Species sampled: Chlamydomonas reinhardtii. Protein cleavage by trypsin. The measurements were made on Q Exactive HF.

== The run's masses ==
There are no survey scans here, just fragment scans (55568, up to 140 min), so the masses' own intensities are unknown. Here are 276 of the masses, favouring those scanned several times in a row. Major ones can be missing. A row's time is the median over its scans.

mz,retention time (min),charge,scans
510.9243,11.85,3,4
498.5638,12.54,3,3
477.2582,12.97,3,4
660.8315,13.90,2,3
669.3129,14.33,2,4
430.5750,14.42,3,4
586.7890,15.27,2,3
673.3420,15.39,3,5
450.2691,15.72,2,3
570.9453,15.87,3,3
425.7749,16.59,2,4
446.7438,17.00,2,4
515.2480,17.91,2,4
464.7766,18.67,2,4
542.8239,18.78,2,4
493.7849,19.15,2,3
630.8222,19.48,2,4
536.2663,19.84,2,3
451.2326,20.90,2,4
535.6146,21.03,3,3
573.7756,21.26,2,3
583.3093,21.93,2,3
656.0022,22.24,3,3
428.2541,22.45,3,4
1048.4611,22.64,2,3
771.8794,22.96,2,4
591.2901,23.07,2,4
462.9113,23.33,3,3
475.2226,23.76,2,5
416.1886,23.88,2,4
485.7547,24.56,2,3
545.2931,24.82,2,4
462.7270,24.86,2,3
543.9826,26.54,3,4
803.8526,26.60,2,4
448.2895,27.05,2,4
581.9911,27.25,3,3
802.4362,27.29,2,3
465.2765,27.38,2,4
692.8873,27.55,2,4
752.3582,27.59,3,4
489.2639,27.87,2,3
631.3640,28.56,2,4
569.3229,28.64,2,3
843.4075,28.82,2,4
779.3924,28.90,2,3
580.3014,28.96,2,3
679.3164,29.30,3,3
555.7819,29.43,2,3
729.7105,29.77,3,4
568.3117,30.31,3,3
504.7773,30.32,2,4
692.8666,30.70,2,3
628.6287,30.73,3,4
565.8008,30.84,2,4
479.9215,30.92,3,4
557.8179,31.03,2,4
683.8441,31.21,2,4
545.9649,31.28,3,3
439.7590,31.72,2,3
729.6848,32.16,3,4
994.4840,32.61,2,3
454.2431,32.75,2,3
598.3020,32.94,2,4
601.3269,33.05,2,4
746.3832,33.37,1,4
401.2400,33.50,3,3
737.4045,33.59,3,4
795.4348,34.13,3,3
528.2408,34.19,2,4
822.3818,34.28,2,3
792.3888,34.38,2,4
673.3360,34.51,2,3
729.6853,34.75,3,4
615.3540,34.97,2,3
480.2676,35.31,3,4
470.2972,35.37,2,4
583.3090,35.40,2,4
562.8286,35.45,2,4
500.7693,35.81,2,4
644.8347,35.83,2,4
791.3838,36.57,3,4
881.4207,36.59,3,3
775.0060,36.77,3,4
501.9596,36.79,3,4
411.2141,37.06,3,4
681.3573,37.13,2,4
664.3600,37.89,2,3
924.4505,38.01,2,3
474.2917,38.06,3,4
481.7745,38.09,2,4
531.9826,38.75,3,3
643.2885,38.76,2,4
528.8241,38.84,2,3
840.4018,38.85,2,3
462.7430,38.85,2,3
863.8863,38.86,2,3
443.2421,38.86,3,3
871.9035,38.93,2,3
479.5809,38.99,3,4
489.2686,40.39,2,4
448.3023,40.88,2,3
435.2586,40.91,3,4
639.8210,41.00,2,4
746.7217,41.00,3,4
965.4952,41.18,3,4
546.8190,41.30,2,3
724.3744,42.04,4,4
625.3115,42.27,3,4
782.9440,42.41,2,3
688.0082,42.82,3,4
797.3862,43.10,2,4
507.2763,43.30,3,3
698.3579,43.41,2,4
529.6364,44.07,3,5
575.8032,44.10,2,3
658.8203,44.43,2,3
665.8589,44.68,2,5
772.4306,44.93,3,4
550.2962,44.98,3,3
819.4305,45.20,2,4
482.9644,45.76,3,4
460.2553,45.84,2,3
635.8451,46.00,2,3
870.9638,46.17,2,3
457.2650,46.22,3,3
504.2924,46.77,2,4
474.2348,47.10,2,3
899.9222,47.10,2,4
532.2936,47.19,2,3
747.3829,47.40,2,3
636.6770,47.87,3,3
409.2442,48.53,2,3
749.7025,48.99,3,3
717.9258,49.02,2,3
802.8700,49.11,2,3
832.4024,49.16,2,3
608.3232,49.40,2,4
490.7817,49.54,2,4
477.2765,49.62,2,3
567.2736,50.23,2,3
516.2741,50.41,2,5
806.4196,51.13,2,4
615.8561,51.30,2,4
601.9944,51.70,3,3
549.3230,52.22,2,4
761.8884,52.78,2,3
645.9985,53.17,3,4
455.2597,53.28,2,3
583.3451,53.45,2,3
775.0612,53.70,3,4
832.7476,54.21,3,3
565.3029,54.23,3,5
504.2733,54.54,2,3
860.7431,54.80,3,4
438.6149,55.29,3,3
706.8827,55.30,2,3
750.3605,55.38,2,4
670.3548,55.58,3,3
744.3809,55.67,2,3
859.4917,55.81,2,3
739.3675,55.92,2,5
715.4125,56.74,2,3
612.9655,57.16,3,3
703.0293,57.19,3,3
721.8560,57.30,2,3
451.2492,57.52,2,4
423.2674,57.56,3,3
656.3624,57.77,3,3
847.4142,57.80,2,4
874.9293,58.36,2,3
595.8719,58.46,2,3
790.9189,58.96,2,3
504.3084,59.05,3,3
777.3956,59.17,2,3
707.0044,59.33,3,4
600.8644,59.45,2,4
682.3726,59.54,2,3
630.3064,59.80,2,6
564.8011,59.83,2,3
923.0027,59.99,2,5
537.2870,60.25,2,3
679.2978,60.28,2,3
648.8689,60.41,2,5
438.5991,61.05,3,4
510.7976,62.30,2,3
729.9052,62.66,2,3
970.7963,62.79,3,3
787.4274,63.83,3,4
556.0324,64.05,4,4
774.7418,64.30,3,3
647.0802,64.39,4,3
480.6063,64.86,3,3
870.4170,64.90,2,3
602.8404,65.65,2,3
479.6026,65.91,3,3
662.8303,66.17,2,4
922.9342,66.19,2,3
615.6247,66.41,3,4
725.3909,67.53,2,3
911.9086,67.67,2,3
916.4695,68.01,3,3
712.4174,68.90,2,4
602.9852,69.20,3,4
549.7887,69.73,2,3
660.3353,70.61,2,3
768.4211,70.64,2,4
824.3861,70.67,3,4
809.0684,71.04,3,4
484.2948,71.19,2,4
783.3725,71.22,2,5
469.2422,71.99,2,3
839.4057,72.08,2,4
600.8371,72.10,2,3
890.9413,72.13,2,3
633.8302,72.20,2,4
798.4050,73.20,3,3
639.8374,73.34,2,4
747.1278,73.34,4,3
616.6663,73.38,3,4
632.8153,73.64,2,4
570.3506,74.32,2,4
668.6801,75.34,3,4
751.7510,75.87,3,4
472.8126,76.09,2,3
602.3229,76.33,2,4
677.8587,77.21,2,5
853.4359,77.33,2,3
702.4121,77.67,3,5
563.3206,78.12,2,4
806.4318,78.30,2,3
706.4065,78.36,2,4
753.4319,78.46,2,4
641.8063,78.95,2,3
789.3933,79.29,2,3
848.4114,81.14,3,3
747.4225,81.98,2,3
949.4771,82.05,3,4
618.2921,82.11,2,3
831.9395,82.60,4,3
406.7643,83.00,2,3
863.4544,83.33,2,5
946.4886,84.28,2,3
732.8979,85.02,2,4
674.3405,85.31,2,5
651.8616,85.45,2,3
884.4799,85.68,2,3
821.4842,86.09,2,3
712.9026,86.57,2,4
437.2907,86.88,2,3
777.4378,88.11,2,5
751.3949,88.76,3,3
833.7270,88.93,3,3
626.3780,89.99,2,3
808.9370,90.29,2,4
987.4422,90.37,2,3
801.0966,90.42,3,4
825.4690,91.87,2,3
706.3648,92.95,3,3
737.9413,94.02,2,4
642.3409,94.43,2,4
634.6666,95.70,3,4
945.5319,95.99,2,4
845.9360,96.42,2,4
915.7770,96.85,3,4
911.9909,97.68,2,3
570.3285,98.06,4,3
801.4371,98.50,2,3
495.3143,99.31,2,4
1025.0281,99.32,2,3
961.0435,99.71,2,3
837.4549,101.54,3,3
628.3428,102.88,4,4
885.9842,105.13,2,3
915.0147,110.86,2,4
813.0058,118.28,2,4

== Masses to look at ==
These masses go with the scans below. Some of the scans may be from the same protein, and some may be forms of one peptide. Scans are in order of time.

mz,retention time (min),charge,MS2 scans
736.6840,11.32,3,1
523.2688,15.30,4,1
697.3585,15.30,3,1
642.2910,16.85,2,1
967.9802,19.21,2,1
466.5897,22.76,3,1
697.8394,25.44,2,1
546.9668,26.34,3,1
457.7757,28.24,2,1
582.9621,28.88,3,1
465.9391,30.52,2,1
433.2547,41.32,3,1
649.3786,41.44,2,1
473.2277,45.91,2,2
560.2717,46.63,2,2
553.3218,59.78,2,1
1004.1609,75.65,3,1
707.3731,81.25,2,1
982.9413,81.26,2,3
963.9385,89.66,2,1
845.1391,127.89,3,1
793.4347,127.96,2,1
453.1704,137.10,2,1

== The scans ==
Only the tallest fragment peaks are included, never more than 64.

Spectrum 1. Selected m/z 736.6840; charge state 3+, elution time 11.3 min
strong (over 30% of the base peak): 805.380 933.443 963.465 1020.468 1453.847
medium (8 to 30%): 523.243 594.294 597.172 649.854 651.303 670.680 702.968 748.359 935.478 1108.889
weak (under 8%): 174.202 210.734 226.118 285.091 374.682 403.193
Peak annotations: 523.24 = y5, 651.30 = y7, 374.68 = y8(2+), 805.38 = y9, 403.19 = y9(2+), 933.44 = y10, 1020.47 = y11, 594.29 = b6, 963.47 = b10, 226.12 = internal QP
ID: [Gln->pyro-Glu]-QPAASRPGSQPQSQGPGASSSSR, high
Protein: Uncharacterized protein (CHLRE_02g104550v5, A0A2K3E2J1)

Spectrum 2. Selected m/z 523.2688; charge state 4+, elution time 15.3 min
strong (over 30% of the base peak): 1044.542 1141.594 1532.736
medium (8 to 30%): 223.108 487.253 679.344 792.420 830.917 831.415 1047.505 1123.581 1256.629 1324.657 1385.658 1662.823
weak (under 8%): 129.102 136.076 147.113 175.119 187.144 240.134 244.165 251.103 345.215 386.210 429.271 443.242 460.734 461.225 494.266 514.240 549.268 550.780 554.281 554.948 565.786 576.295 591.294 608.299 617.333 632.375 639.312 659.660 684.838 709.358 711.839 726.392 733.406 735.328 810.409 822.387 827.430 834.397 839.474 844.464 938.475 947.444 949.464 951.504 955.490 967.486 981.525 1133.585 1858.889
Peak annotations: 175.12 = y1, 844.46 = y7, 487.25 = y8(2+), 1044.54 = y9, 1141.59 = y10, 1256.63 = y11, 1385.66 = y12, 1532.74 = y13, 830.92 = y14(2+), 554.28 = y14(3+), 659.66 = y17(3+), 949.46 = b8, 639.31 = b17(3+), 827.43 = y7-17, 955.49 = y8-18, 1123.58 = y10-18, 1858.89 = y16-17, 187.14 = a2
ID: LTSQKFEDPAEGEEVVRR, very high
Protein: H(+)-transporting two-sector ATPase (CHLRE_10g461050v5, A8I164)

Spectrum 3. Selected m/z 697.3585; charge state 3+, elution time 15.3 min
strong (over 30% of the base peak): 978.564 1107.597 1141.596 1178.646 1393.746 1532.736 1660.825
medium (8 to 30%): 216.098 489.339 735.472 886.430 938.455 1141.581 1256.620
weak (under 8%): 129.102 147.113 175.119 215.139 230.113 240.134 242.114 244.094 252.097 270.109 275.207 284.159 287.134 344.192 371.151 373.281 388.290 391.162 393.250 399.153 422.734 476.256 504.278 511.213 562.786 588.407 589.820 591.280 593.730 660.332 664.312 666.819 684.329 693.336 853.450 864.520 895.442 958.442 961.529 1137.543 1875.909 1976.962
Same neutral mass as scan 2, at another charge and at about the same time. The peaks in common include that scan's y1, y10, y11 and y13.
Peak annotations: 175.12 = y1, 422.73 = y7(2+), 1141.60 = y10, 1256.62 = y11, 693.34 = y12(2+), 1532.74 = y13, 1660.83 = y14, 1875.91 = y16, 938.46 = y16(2+), 1976.96 = y17, 215.14 = b2, 562.79 = y10-17(2+), 684.33 = y12-18(2+), 886.43 = y15-17(2+), 284.16 = b3-18, 344.19 = b6-18(2+), 216.10 = internal SQ
ID: LTSQKFEDPAEGEEVVRR, very high
Protein: H(+)-transporting two-sector ATPase (CHLRE_10g461050v5, A8I164)

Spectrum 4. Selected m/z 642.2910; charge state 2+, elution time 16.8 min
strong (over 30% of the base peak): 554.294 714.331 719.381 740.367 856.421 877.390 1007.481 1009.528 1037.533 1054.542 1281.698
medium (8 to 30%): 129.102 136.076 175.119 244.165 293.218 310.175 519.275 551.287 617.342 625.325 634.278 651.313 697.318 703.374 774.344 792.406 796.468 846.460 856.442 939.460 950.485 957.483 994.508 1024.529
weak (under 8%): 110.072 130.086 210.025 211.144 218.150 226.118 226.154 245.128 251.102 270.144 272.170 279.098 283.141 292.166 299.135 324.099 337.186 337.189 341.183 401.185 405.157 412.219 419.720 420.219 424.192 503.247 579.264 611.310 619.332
Peak annotations: 310.18 = y2, 554.29 = y4, 714.33 = y5, 877.39 = y6, 503.25 = y7(2+), 279.10 = b2, 129.10 = y1-18, 130.09 = y1-17, 292.17 = y2-18, 251.10 = a2, 136.08 = Imm-Y
ID: YDKYC[Carbamidomethyl]PFYK, high
Protein: H(+)-transporting two-sector ATPase (CHLRE_10g461050v5, A8I164)

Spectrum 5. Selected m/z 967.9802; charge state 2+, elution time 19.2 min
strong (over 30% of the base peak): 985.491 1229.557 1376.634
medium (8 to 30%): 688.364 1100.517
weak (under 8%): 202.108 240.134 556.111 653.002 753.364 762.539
Peak annotations: 688.36 = y6, 985.49 = y9, 1100.52 = y10, 1229.56 = y11, 1376.63 = y12
ID: LTSQKFEDPAEGEEVVR at M+1, high
Protein: H(+)-transporting two-sector ATPase (CHLRE_10g461050v5, A8I164)

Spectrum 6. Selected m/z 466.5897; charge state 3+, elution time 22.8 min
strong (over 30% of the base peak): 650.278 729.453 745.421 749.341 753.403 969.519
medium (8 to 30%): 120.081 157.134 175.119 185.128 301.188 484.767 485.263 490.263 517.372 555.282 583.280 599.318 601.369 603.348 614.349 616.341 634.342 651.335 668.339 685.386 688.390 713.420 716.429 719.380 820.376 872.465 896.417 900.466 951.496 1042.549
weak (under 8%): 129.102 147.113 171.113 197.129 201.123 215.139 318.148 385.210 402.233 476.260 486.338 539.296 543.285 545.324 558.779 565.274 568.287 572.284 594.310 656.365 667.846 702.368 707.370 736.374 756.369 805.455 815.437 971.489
Peak annotations: 147.11 = y1, 616.34 = y5, 753.40 = y6, 900.47 = y7, 971.49 = y8, 1042.55 = y9, 129.10 = y1-18, 599.32 = y5-17, 736.37 = y6-17, 215.14 = a2, 120.08 = Imm-F
ID: ELIAAFHQNNIK, high
Protein: Alpha-amylase (CHLRE_08g362450v5, A0A2K3DGK5)

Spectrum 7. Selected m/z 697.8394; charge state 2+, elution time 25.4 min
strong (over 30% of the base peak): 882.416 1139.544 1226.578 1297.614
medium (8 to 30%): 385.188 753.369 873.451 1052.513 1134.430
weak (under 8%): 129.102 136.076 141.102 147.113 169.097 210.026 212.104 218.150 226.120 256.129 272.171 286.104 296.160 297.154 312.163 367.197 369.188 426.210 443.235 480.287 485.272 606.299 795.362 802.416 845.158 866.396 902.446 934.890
Peak annotations: 443.24 = y4, 606.30 = y5, 753.37 = y6, 882.42 = y7, 1052.51 = y9, 1139.54 = y10, 1226.58 = y11, 1297.61 = y12, 169.10 = b2, 256.13 = b3, 369.19 = y3-17, 426.21 = y4-17, 141.10 = a2, 212.10 = internal PN, 136.08 = Imm-Y
ID: PASSGIEFYGPNR, very high
Protein: Chlorophyll a-b binding protein, chloroplastic (LhcII-1.3, Q93WL4)

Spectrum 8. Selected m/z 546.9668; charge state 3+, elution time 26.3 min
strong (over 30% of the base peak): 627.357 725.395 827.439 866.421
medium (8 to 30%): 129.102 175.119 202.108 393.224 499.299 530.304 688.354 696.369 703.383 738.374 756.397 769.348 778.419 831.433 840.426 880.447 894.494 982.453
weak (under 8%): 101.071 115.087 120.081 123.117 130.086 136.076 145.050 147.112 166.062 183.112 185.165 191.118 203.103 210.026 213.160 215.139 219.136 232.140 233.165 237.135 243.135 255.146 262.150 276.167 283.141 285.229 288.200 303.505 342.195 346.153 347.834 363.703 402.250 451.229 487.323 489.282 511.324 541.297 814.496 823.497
Peak annotations: 175.12 = y1, 288.20 = y2, 402.25 = y3, 530.30 = y4, 627.36 = y5, 756.40 = y6, 827.44 = y7, 213.16 = b2, 185.17 = a2, 101.07 = Imm-Q
ID: IVLENSGVAEPQNIR, very high
Protein: CobW/HypB/UreG nucleotide-binding domain-containing protein (CHLRE_09g407016v5, A0A2K3DFB7)

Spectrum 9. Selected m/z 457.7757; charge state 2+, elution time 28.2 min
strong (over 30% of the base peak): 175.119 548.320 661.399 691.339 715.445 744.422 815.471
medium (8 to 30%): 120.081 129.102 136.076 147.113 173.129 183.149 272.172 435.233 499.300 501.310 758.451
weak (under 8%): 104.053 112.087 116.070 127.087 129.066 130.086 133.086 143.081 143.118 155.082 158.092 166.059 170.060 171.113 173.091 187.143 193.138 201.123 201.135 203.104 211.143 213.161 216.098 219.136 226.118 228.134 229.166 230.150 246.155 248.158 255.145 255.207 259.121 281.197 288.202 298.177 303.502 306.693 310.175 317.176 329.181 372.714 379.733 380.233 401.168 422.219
Peak annotations: 175.12 = y1, 272.17 = y2, 435.23 = y3, 548.32 = y4, 661.40 = y5, 758.45 = y6, 379.73 = y6(2+), 815.47 = y7, 158.09 = y1-17, 255.15 = y2-17, 129.10 = a2, 127.09 = internal GP-28, 155.08 = internal GP, 183.15 = internal PL-28, 211.14 = internal PL, 112.09 = Imm-R-17, 136.08 = Imm-Y
ID: VGPLLYPR, very high
Protein: COP-II coat subunit (CHLRE_01g035850v5, A0A2K3E722)

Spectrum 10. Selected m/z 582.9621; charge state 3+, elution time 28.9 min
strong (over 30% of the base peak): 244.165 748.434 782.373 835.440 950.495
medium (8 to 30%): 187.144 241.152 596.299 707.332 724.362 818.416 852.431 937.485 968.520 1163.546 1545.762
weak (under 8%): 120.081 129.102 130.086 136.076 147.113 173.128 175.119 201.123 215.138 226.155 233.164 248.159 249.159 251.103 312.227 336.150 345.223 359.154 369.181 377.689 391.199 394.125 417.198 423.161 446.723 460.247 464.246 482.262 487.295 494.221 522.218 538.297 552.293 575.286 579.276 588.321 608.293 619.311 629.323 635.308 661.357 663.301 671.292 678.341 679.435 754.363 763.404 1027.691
Peak annotations: 147.11 = y1, 248.16 = y2, 482.26 = y4, 596.30 = y5, 724.36 = y6, 852.43 = y7, 619.31 = b5, 782.37 = b6, 129.10 = y1-18, 130.09 = y1-17, 464.25 = y4-18, 579.28 = y5-17, 707.33 = y6-17, 671.29 = y11-17(2+), 233.16 = a2, 359.15 = internal KDD, 394.13 = internal DDY, 522.22 = internal KDDY, 120.08 = Imm-F, 136.08 = Imm-Y
ID: FIKDDYLQQNSFTK, very high
Protein: H(+)-transporting two-sector ATPase (CHLRE_10g461050v5, A8I164)
Probably mixed in: TLDSPLYVTR (2+, m/z 582.82): 175.12 = y1, 215.14 = b2, 417.20 = b4, 538.30 = y4, 748.43 = y6, 950.50 = y8

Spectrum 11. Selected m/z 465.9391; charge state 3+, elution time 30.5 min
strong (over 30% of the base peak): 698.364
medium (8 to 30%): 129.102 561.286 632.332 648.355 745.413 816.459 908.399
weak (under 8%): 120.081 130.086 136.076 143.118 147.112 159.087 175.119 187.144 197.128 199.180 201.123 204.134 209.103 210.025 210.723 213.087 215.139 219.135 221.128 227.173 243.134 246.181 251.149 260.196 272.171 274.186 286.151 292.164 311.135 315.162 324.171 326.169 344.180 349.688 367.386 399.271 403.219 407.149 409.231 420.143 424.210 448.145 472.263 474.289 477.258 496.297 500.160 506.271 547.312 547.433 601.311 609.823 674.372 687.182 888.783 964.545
Peak annotations: 175.12 = y1, 403.22 = y3, 601.31 = y5, 698.36 = y6, 349.69 = y6(2+), 227.17 = b2, 199.18 = a2, 326.17 = internal LET-18, 344.18 = internal LET
ID: LLETLKPPTPMR, high
Protein: Alpha-amylase (CHLRE_08g362450v5, A0A2K3DGK5)

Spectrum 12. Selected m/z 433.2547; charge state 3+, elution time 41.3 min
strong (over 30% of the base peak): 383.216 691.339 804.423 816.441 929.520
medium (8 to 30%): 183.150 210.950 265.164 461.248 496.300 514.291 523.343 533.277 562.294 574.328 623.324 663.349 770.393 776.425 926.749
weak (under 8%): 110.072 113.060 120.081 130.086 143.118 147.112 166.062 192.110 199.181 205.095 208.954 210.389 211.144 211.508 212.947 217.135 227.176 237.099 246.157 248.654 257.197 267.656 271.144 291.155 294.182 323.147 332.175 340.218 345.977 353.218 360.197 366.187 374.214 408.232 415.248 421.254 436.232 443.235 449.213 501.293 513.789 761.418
Peak annotations: 360.20 = y3, 461.25 = y4, 574.33 = y5, 227.18 = b2, 514.29 = b5, 443.24 = y4-18, 199.18 = a2
ID: LLADTPLLTGQR, high
Protein: H(+)-transporting two-sector ATPase (CHLRE_10g461050v5, A8I164)

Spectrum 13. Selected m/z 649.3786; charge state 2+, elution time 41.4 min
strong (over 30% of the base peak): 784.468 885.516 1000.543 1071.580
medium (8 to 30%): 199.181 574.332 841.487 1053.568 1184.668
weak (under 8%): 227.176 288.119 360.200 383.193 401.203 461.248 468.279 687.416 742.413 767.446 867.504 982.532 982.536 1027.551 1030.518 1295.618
The same neutral mass as scan 12, in a different charge state and at about the same time. Shared peaks include scan 12's b2, y3, y4 and y5.
Peak annotations: 360.20 = y3, 461.25 = y4, 574.33 = y5, 687.42 = y6, 784.47 = y7, 885.52 = y8, 1000.54 = y9, 1071.58 = y10, 1184.67 = y11, 227.18 = b2, 767.45 = y7-17, 867.50 = y8-18, 982.53 = y9-18, 1053.57 = y10-18, 199.18 = a2, 288.12 = internal ADT, 401.20 = internal LADT
ID: LLADTPLLTGQR, very high
Protein: H(+)-transporting two-sector ATPase (CHLRE_10g461050v5, A8I164)

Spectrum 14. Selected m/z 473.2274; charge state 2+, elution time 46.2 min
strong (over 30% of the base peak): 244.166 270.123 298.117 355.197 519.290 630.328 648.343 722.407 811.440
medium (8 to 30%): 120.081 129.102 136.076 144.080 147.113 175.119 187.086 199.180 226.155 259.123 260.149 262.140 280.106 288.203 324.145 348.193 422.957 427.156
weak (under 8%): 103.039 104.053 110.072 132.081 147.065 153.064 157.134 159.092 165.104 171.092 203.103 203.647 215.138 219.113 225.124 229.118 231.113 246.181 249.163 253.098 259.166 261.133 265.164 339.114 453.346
Peak annotations: 147.11 = y1, 244.17 = y2, 519.29 = y4, 260.15 = y4(2+), 648.34 = y5, 298.12 = b2, 427.16 = b3, 129.10 = y1-18, 226.16 = y2-18, 355.20 = y3-17, 630.33 = y5-18, 280.11 = b2-18, 270.12 = a2, 120.08 = Imm-F, 159.09 = Imm-W
ID: [Gln->pyro-Glu]-QWEFQPK, high
Protein: H(+)-transporting two-sector ATPase (CHLRE_10g461050v5, A8I164)

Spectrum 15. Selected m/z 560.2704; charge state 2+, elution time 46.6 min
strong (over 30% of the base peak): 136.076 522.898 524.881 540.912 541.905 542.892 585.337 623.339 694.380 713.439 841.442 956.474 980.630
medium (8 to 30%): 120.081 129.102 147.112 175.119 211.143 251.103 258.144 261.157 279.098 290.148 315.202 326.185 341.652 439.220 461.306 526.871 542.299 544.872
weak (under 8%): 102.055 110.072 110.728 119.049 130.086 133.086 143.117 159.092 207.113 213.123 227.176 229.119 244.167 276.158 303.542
Peak annotations: 147.11 = y1, 276.16 = y2, 439.22 = y3, 623.34 = y5, 694.38 = y6, 841.44 = y7, 956.47 = y8, 279.10 = b2, 129.10 = y1-18, 130.09 = y1-17, 258.14 = y2-18, 251.10 = a2, 290.15 = internal FAA, 102.06 = Imm-E, 120.08 = Imm-F, 136.08 = Imm-Y
ID: YDFAALYEK, very high
Protein: UDP-glucose 6-dehydrogenase (CHLRE_06g278185v5, A8J914)

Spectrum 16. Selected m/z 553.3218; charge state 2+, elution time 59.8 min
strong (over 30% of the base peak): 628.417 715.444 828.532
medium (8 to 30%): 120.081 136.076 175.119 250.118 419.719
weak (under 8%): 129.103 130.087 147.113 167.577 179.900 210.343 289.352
Peak annotations: 175.12 = y1, 628.42 = y5, 715.44 = y6, 828.53 = y7, 250.12 = a2, 136.08 = Imm-Y
ID: NYLSNLIIR, very high
Protein: Uncharacterized protein (CHLRE_03g146487v5, A8J2W2)

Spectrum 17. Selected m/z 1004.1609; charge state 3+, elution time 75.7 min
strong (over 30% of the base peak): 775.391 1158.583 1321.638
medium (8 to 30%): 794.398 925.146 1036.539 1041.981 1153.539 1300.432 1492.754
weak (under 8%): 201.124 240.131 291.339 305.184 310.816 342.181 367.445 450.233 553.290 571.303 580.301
Peak annotations: 305.18 = y3, 1036.54 = y9, 1158.58 = b21(2+)
ID: GTVTYIAPTGHYNVEEEIIEVDFQGTK, low
Protein: H(+)-transporting two-sector ATPase (CHLRE_10g461050v5, A8I164), if the peptide is right

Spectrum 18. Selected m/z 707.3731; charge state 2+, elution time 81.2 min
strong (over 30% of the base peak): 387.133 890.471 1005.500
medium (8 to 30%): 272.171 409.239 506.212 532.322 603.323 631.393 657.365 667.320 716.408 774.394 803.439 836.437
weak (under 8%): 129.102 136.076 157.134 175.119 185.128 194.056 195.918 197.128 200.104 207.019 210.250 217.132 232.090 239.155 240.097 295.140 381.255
Peak annotations: 175.12 = y1, 272.17 = y2, 532.32 = y4, 631.39 = y5, 803.44 = y7, 890.47 = y8, 1005.50 = y9, 409.24 = b4, 197.13 = a2, 157.13 = internal IA-28, 185.13 = internal IA
ID: [Gln->pyro-Glu]-QIAIDSGDVFIPR, very high
Protein: H(+)-transporting two-sector ATPase (CHLRE_10g461050v5, A8I164)

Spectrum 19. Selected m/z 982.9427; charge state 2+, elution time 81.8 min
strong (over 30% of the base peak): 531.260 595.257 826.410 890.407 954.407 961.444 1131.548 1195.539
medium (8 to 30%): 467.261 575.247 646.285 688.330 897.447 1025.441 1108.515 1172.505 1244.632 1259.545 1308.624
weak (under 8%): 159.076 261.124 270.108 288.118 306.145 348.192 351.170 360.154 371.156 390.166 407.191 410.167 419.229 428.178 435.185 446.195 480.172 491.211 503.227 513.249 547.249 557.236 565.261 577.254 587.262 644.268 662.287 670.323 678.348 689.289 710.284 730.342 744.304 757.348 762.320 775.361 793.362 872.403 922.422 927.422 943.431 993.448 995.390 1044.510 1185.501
Peak annotations: 351.17 = y3, 595.26 = y5, 710.28 = y6, 954.41 = y8, 1025.44 = y9, 1172.51 = y10, 1259.55 = y11, 159.08 = b2, 288.12 = b3, 793.36 = b8, 531.26 = y5-64, 646.29 = y6-64, 890.41 = y8-64, 961.44 = y9-64, 1108.52 = y10-64, 1195.54 = y11-64, 1308.62 = y12-64, 270.11 = b3-18, 371.16 = b4-18, 428.18 = b5-18, 575.25 = b6-18, 688.33 = b7-18, 775.36 = b8-18, 922.42 = b9-18, 306.15 = internal TGF, 348.19 = internal FLS, 360.15 = internal PFD, 419.23 = internal TGFL, 435.19 = internal ETGF
ID: TGETGFLSFAPFDPM[Oxidation]GM[Oxidation]K, very high
Protein: Chlorophyll a-b binding protein, chloroplastic (CHLRE_12g508750v5, A8IKC8)

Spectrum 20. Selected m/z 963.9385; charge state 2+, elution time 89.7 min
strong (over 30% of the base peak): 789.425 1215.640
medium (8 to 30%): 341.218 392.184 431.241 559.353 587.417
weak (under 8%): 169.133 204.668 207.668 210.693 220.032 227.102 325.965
Peak annotations: 789.43 = y6, 1215.64 = y10, 227.10 = internal PE, 392.18 = internal IYD
ID: C[Carbamidomethyl]C[Carbamidomethyl]IYDPEVTPEQIFR, low
Protein: UDP-glucose 6-dehydrogenase (CHLRE_06g278185v5, A8J914), if the peptide is right

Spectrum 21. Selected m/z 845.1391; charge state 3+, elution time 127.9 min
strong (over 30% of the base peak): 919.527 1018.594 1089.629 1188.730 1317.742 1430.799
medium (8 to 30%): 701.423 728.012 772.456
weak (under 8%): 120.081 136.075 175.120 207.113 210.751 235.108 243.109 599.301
Peak annotations: 175.12 = y1, 701.42 = y6, 772.46 = y7, 919.53 = y8, 1018.59 = y9, 1089.63 = y10, 1317.74 = y12, 235.11 = b2, 207.11 = a2, 120.08 = Imm-F, 136.08 = Imm-Y
ID: YALDNQTLALIEVAVFAVLEGKR, high
Protein: Chlorophyll a-b binding protein, chloroplastic (CHLRE_12g508750v5, A8IKC8)

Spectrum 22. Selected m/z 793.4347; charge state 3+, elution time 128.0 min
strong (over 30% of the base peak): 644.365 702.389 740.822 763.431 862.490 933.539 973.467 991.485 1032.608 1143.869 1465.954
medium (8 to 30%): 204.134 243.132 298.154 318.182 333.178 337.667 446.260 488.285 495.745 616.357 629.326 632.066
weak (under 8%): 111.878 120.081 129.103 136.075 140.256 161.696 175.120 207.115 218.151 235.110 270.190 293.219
Peak annotations: 204.13 = y2, 333.18 = y3, 446.26 = y4, 616.36 = y6, 763.43 = y7, 862.49 = y8, 933.54 = y9, 1032.61 = y10, 235.11 = b2, 991.49 = b9, 129.10 = y1-18, 973.47 = b9-18, 207.12 = a2, 243.13 = internal IE, 318.18 = internal AVF, 120.08 = Imm-F, 136.08 = Imm-Y
ID: YALDN[Deamidated]QTLALIEVAVFAVLEGK, moderate or YALDNQ[Deamidated]TLALIEVAVFAVLEGK, very low
Protein: Chlorophyll a-b binding protein, chloroplastic (CHLRE_12g508750v5, A8IKC8)

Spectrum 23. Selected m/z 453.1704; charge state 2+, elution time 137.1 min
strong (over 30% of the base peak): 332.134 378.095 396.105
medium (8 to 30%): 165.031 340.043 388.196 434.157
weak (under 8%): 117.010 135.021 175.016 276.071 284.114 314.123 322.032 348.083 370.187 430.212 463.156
Peak annotations: nothing assigned
ID: unknown

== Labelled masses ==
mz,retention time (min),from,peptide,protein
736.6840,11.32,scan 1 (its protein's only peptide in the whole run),[Gln->pyro-Glu]-QPAASRPGSQPQSQGPGASSSSR,Uncharacterized protein (A0A2K3E2J1) (rests on one peptide)
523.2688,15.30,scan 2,LTSQKFEDPAEGEEVVRR,H(+)-transporting two-sector ATPase (A8I164)
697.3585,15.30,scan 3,LTSQKFEDPAEGEEVVRR,H(+)-transporting two-sector ATPase (A8I164)
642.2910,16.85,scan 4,YDKYC[Carbamidomethyl]PFYK,H(+)-transporting two-sector ATPase (A8I164)
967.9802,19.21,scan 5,LTSQKFEDPAEGEEVVR at M+1,H(+)-transporting two-sector ATPase (A8I164)
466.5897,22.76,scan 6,ELIAAFHQNNIK,Alpha-amylase (A0A2K3DGK5)
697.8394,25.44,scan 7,PASSGIEFYGPNR,LhcII-1.3
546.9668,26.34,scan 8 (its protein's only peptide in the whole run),IVLENSGVAEPQNIR,CobW/HypB/UreG nucleotide-binding domain-containing protein (A0A2K3DFB7) (rests on one peptide)
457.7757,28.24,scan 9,VGPLLYPR,COP-II coat subunit (A0A2K3E722)
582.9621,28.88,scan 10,FIKDDYLQQNSFTK,H(+)-transporting two-sector ATPase (A8I164)
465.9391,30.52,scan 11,LLETLKPPTPMR,Alpha-amylase (A0A2K3DGK5)
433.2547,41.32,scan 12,LLADTPLLTGQR,H(+)-transporting two-sector ATPase (A8I164)
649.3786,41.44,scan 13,LLADTPLLTGQR,H(+)-transporting two-sector ATPase (A8I164)
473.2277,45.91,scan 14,[Gln->pyro-Glu]-QWEFQPK,H(+)-transporting two-sector ATPase (A8I164)
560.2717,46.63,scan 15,YDFAALYEK,UDP-glucose 6-dehydrogenase (A8J914)
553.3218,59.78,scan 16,NYLSNLIIR,Uncharacterized protein (A8J2W2)
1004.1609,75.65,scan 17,GTVTYIAPTGHYNVEEEIIEVDFQGTK (uncertain),"H(+)-transporting two-sector ATPase (A8I164), if the peptide is right"
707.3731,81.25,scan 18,[Gln->pyro-Glu]-QIAIDSGDVFIPR,H(+)-transporting two-sector ATPase (A8I164)
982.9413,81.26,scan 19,TGETGFLSFAPFDPM[Oxidation]GM[Oxidation]K,"Chlorophyll a-b binding protein, chloroplastic (A8IKC8)"
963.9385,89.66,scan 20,C[Carbamidomethyl]C[Carbamidomethyl]IYDPEVTPEQIFR (uncertain),"UDP-glucose 6-dehydrogenase (A8J914), if the peptide is right"
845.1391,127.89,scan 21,YALDNQTLALIEVAVFAVLEGKR,"Chlorophyll a-b binding protein, chloroplastic (A8IKC8)"
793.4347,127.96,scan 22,YALDN[Deamidated]QTLALIEVAVFAVLEGK (uncertain),"Chlorophyll a-b binding protein, chloroplastic (A8IKC8)"
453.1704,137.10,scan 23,no label,-

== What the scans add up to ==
- Scans 2, 3, 4, 5, 10, 12, 13, 14 and 18: 7 peptides of H(+)-transporting two-sector ATPase (CHLRE_10g461050v5, A8I164). These scans cover residues 102-114, 126-132, 214-225, 508-530 and 578-595 of its 616 residues. Scan 17 may belong here too.
- Scans 6 and 11: 2 peptides of Alpha-amylase (CHLRE_08g362450v5, A0A2K3DGK5). These scans cover residues 284-295 and 375-386 of its 706 residues.
- Scans 19, 21 and 22: 3 peptides of Chlorophyll a-b binding protein, chloroplastic (CHLRE_12g508750v5, A8IKC8). These scans cover residues 103-125 and 132-149 of its 246 residues.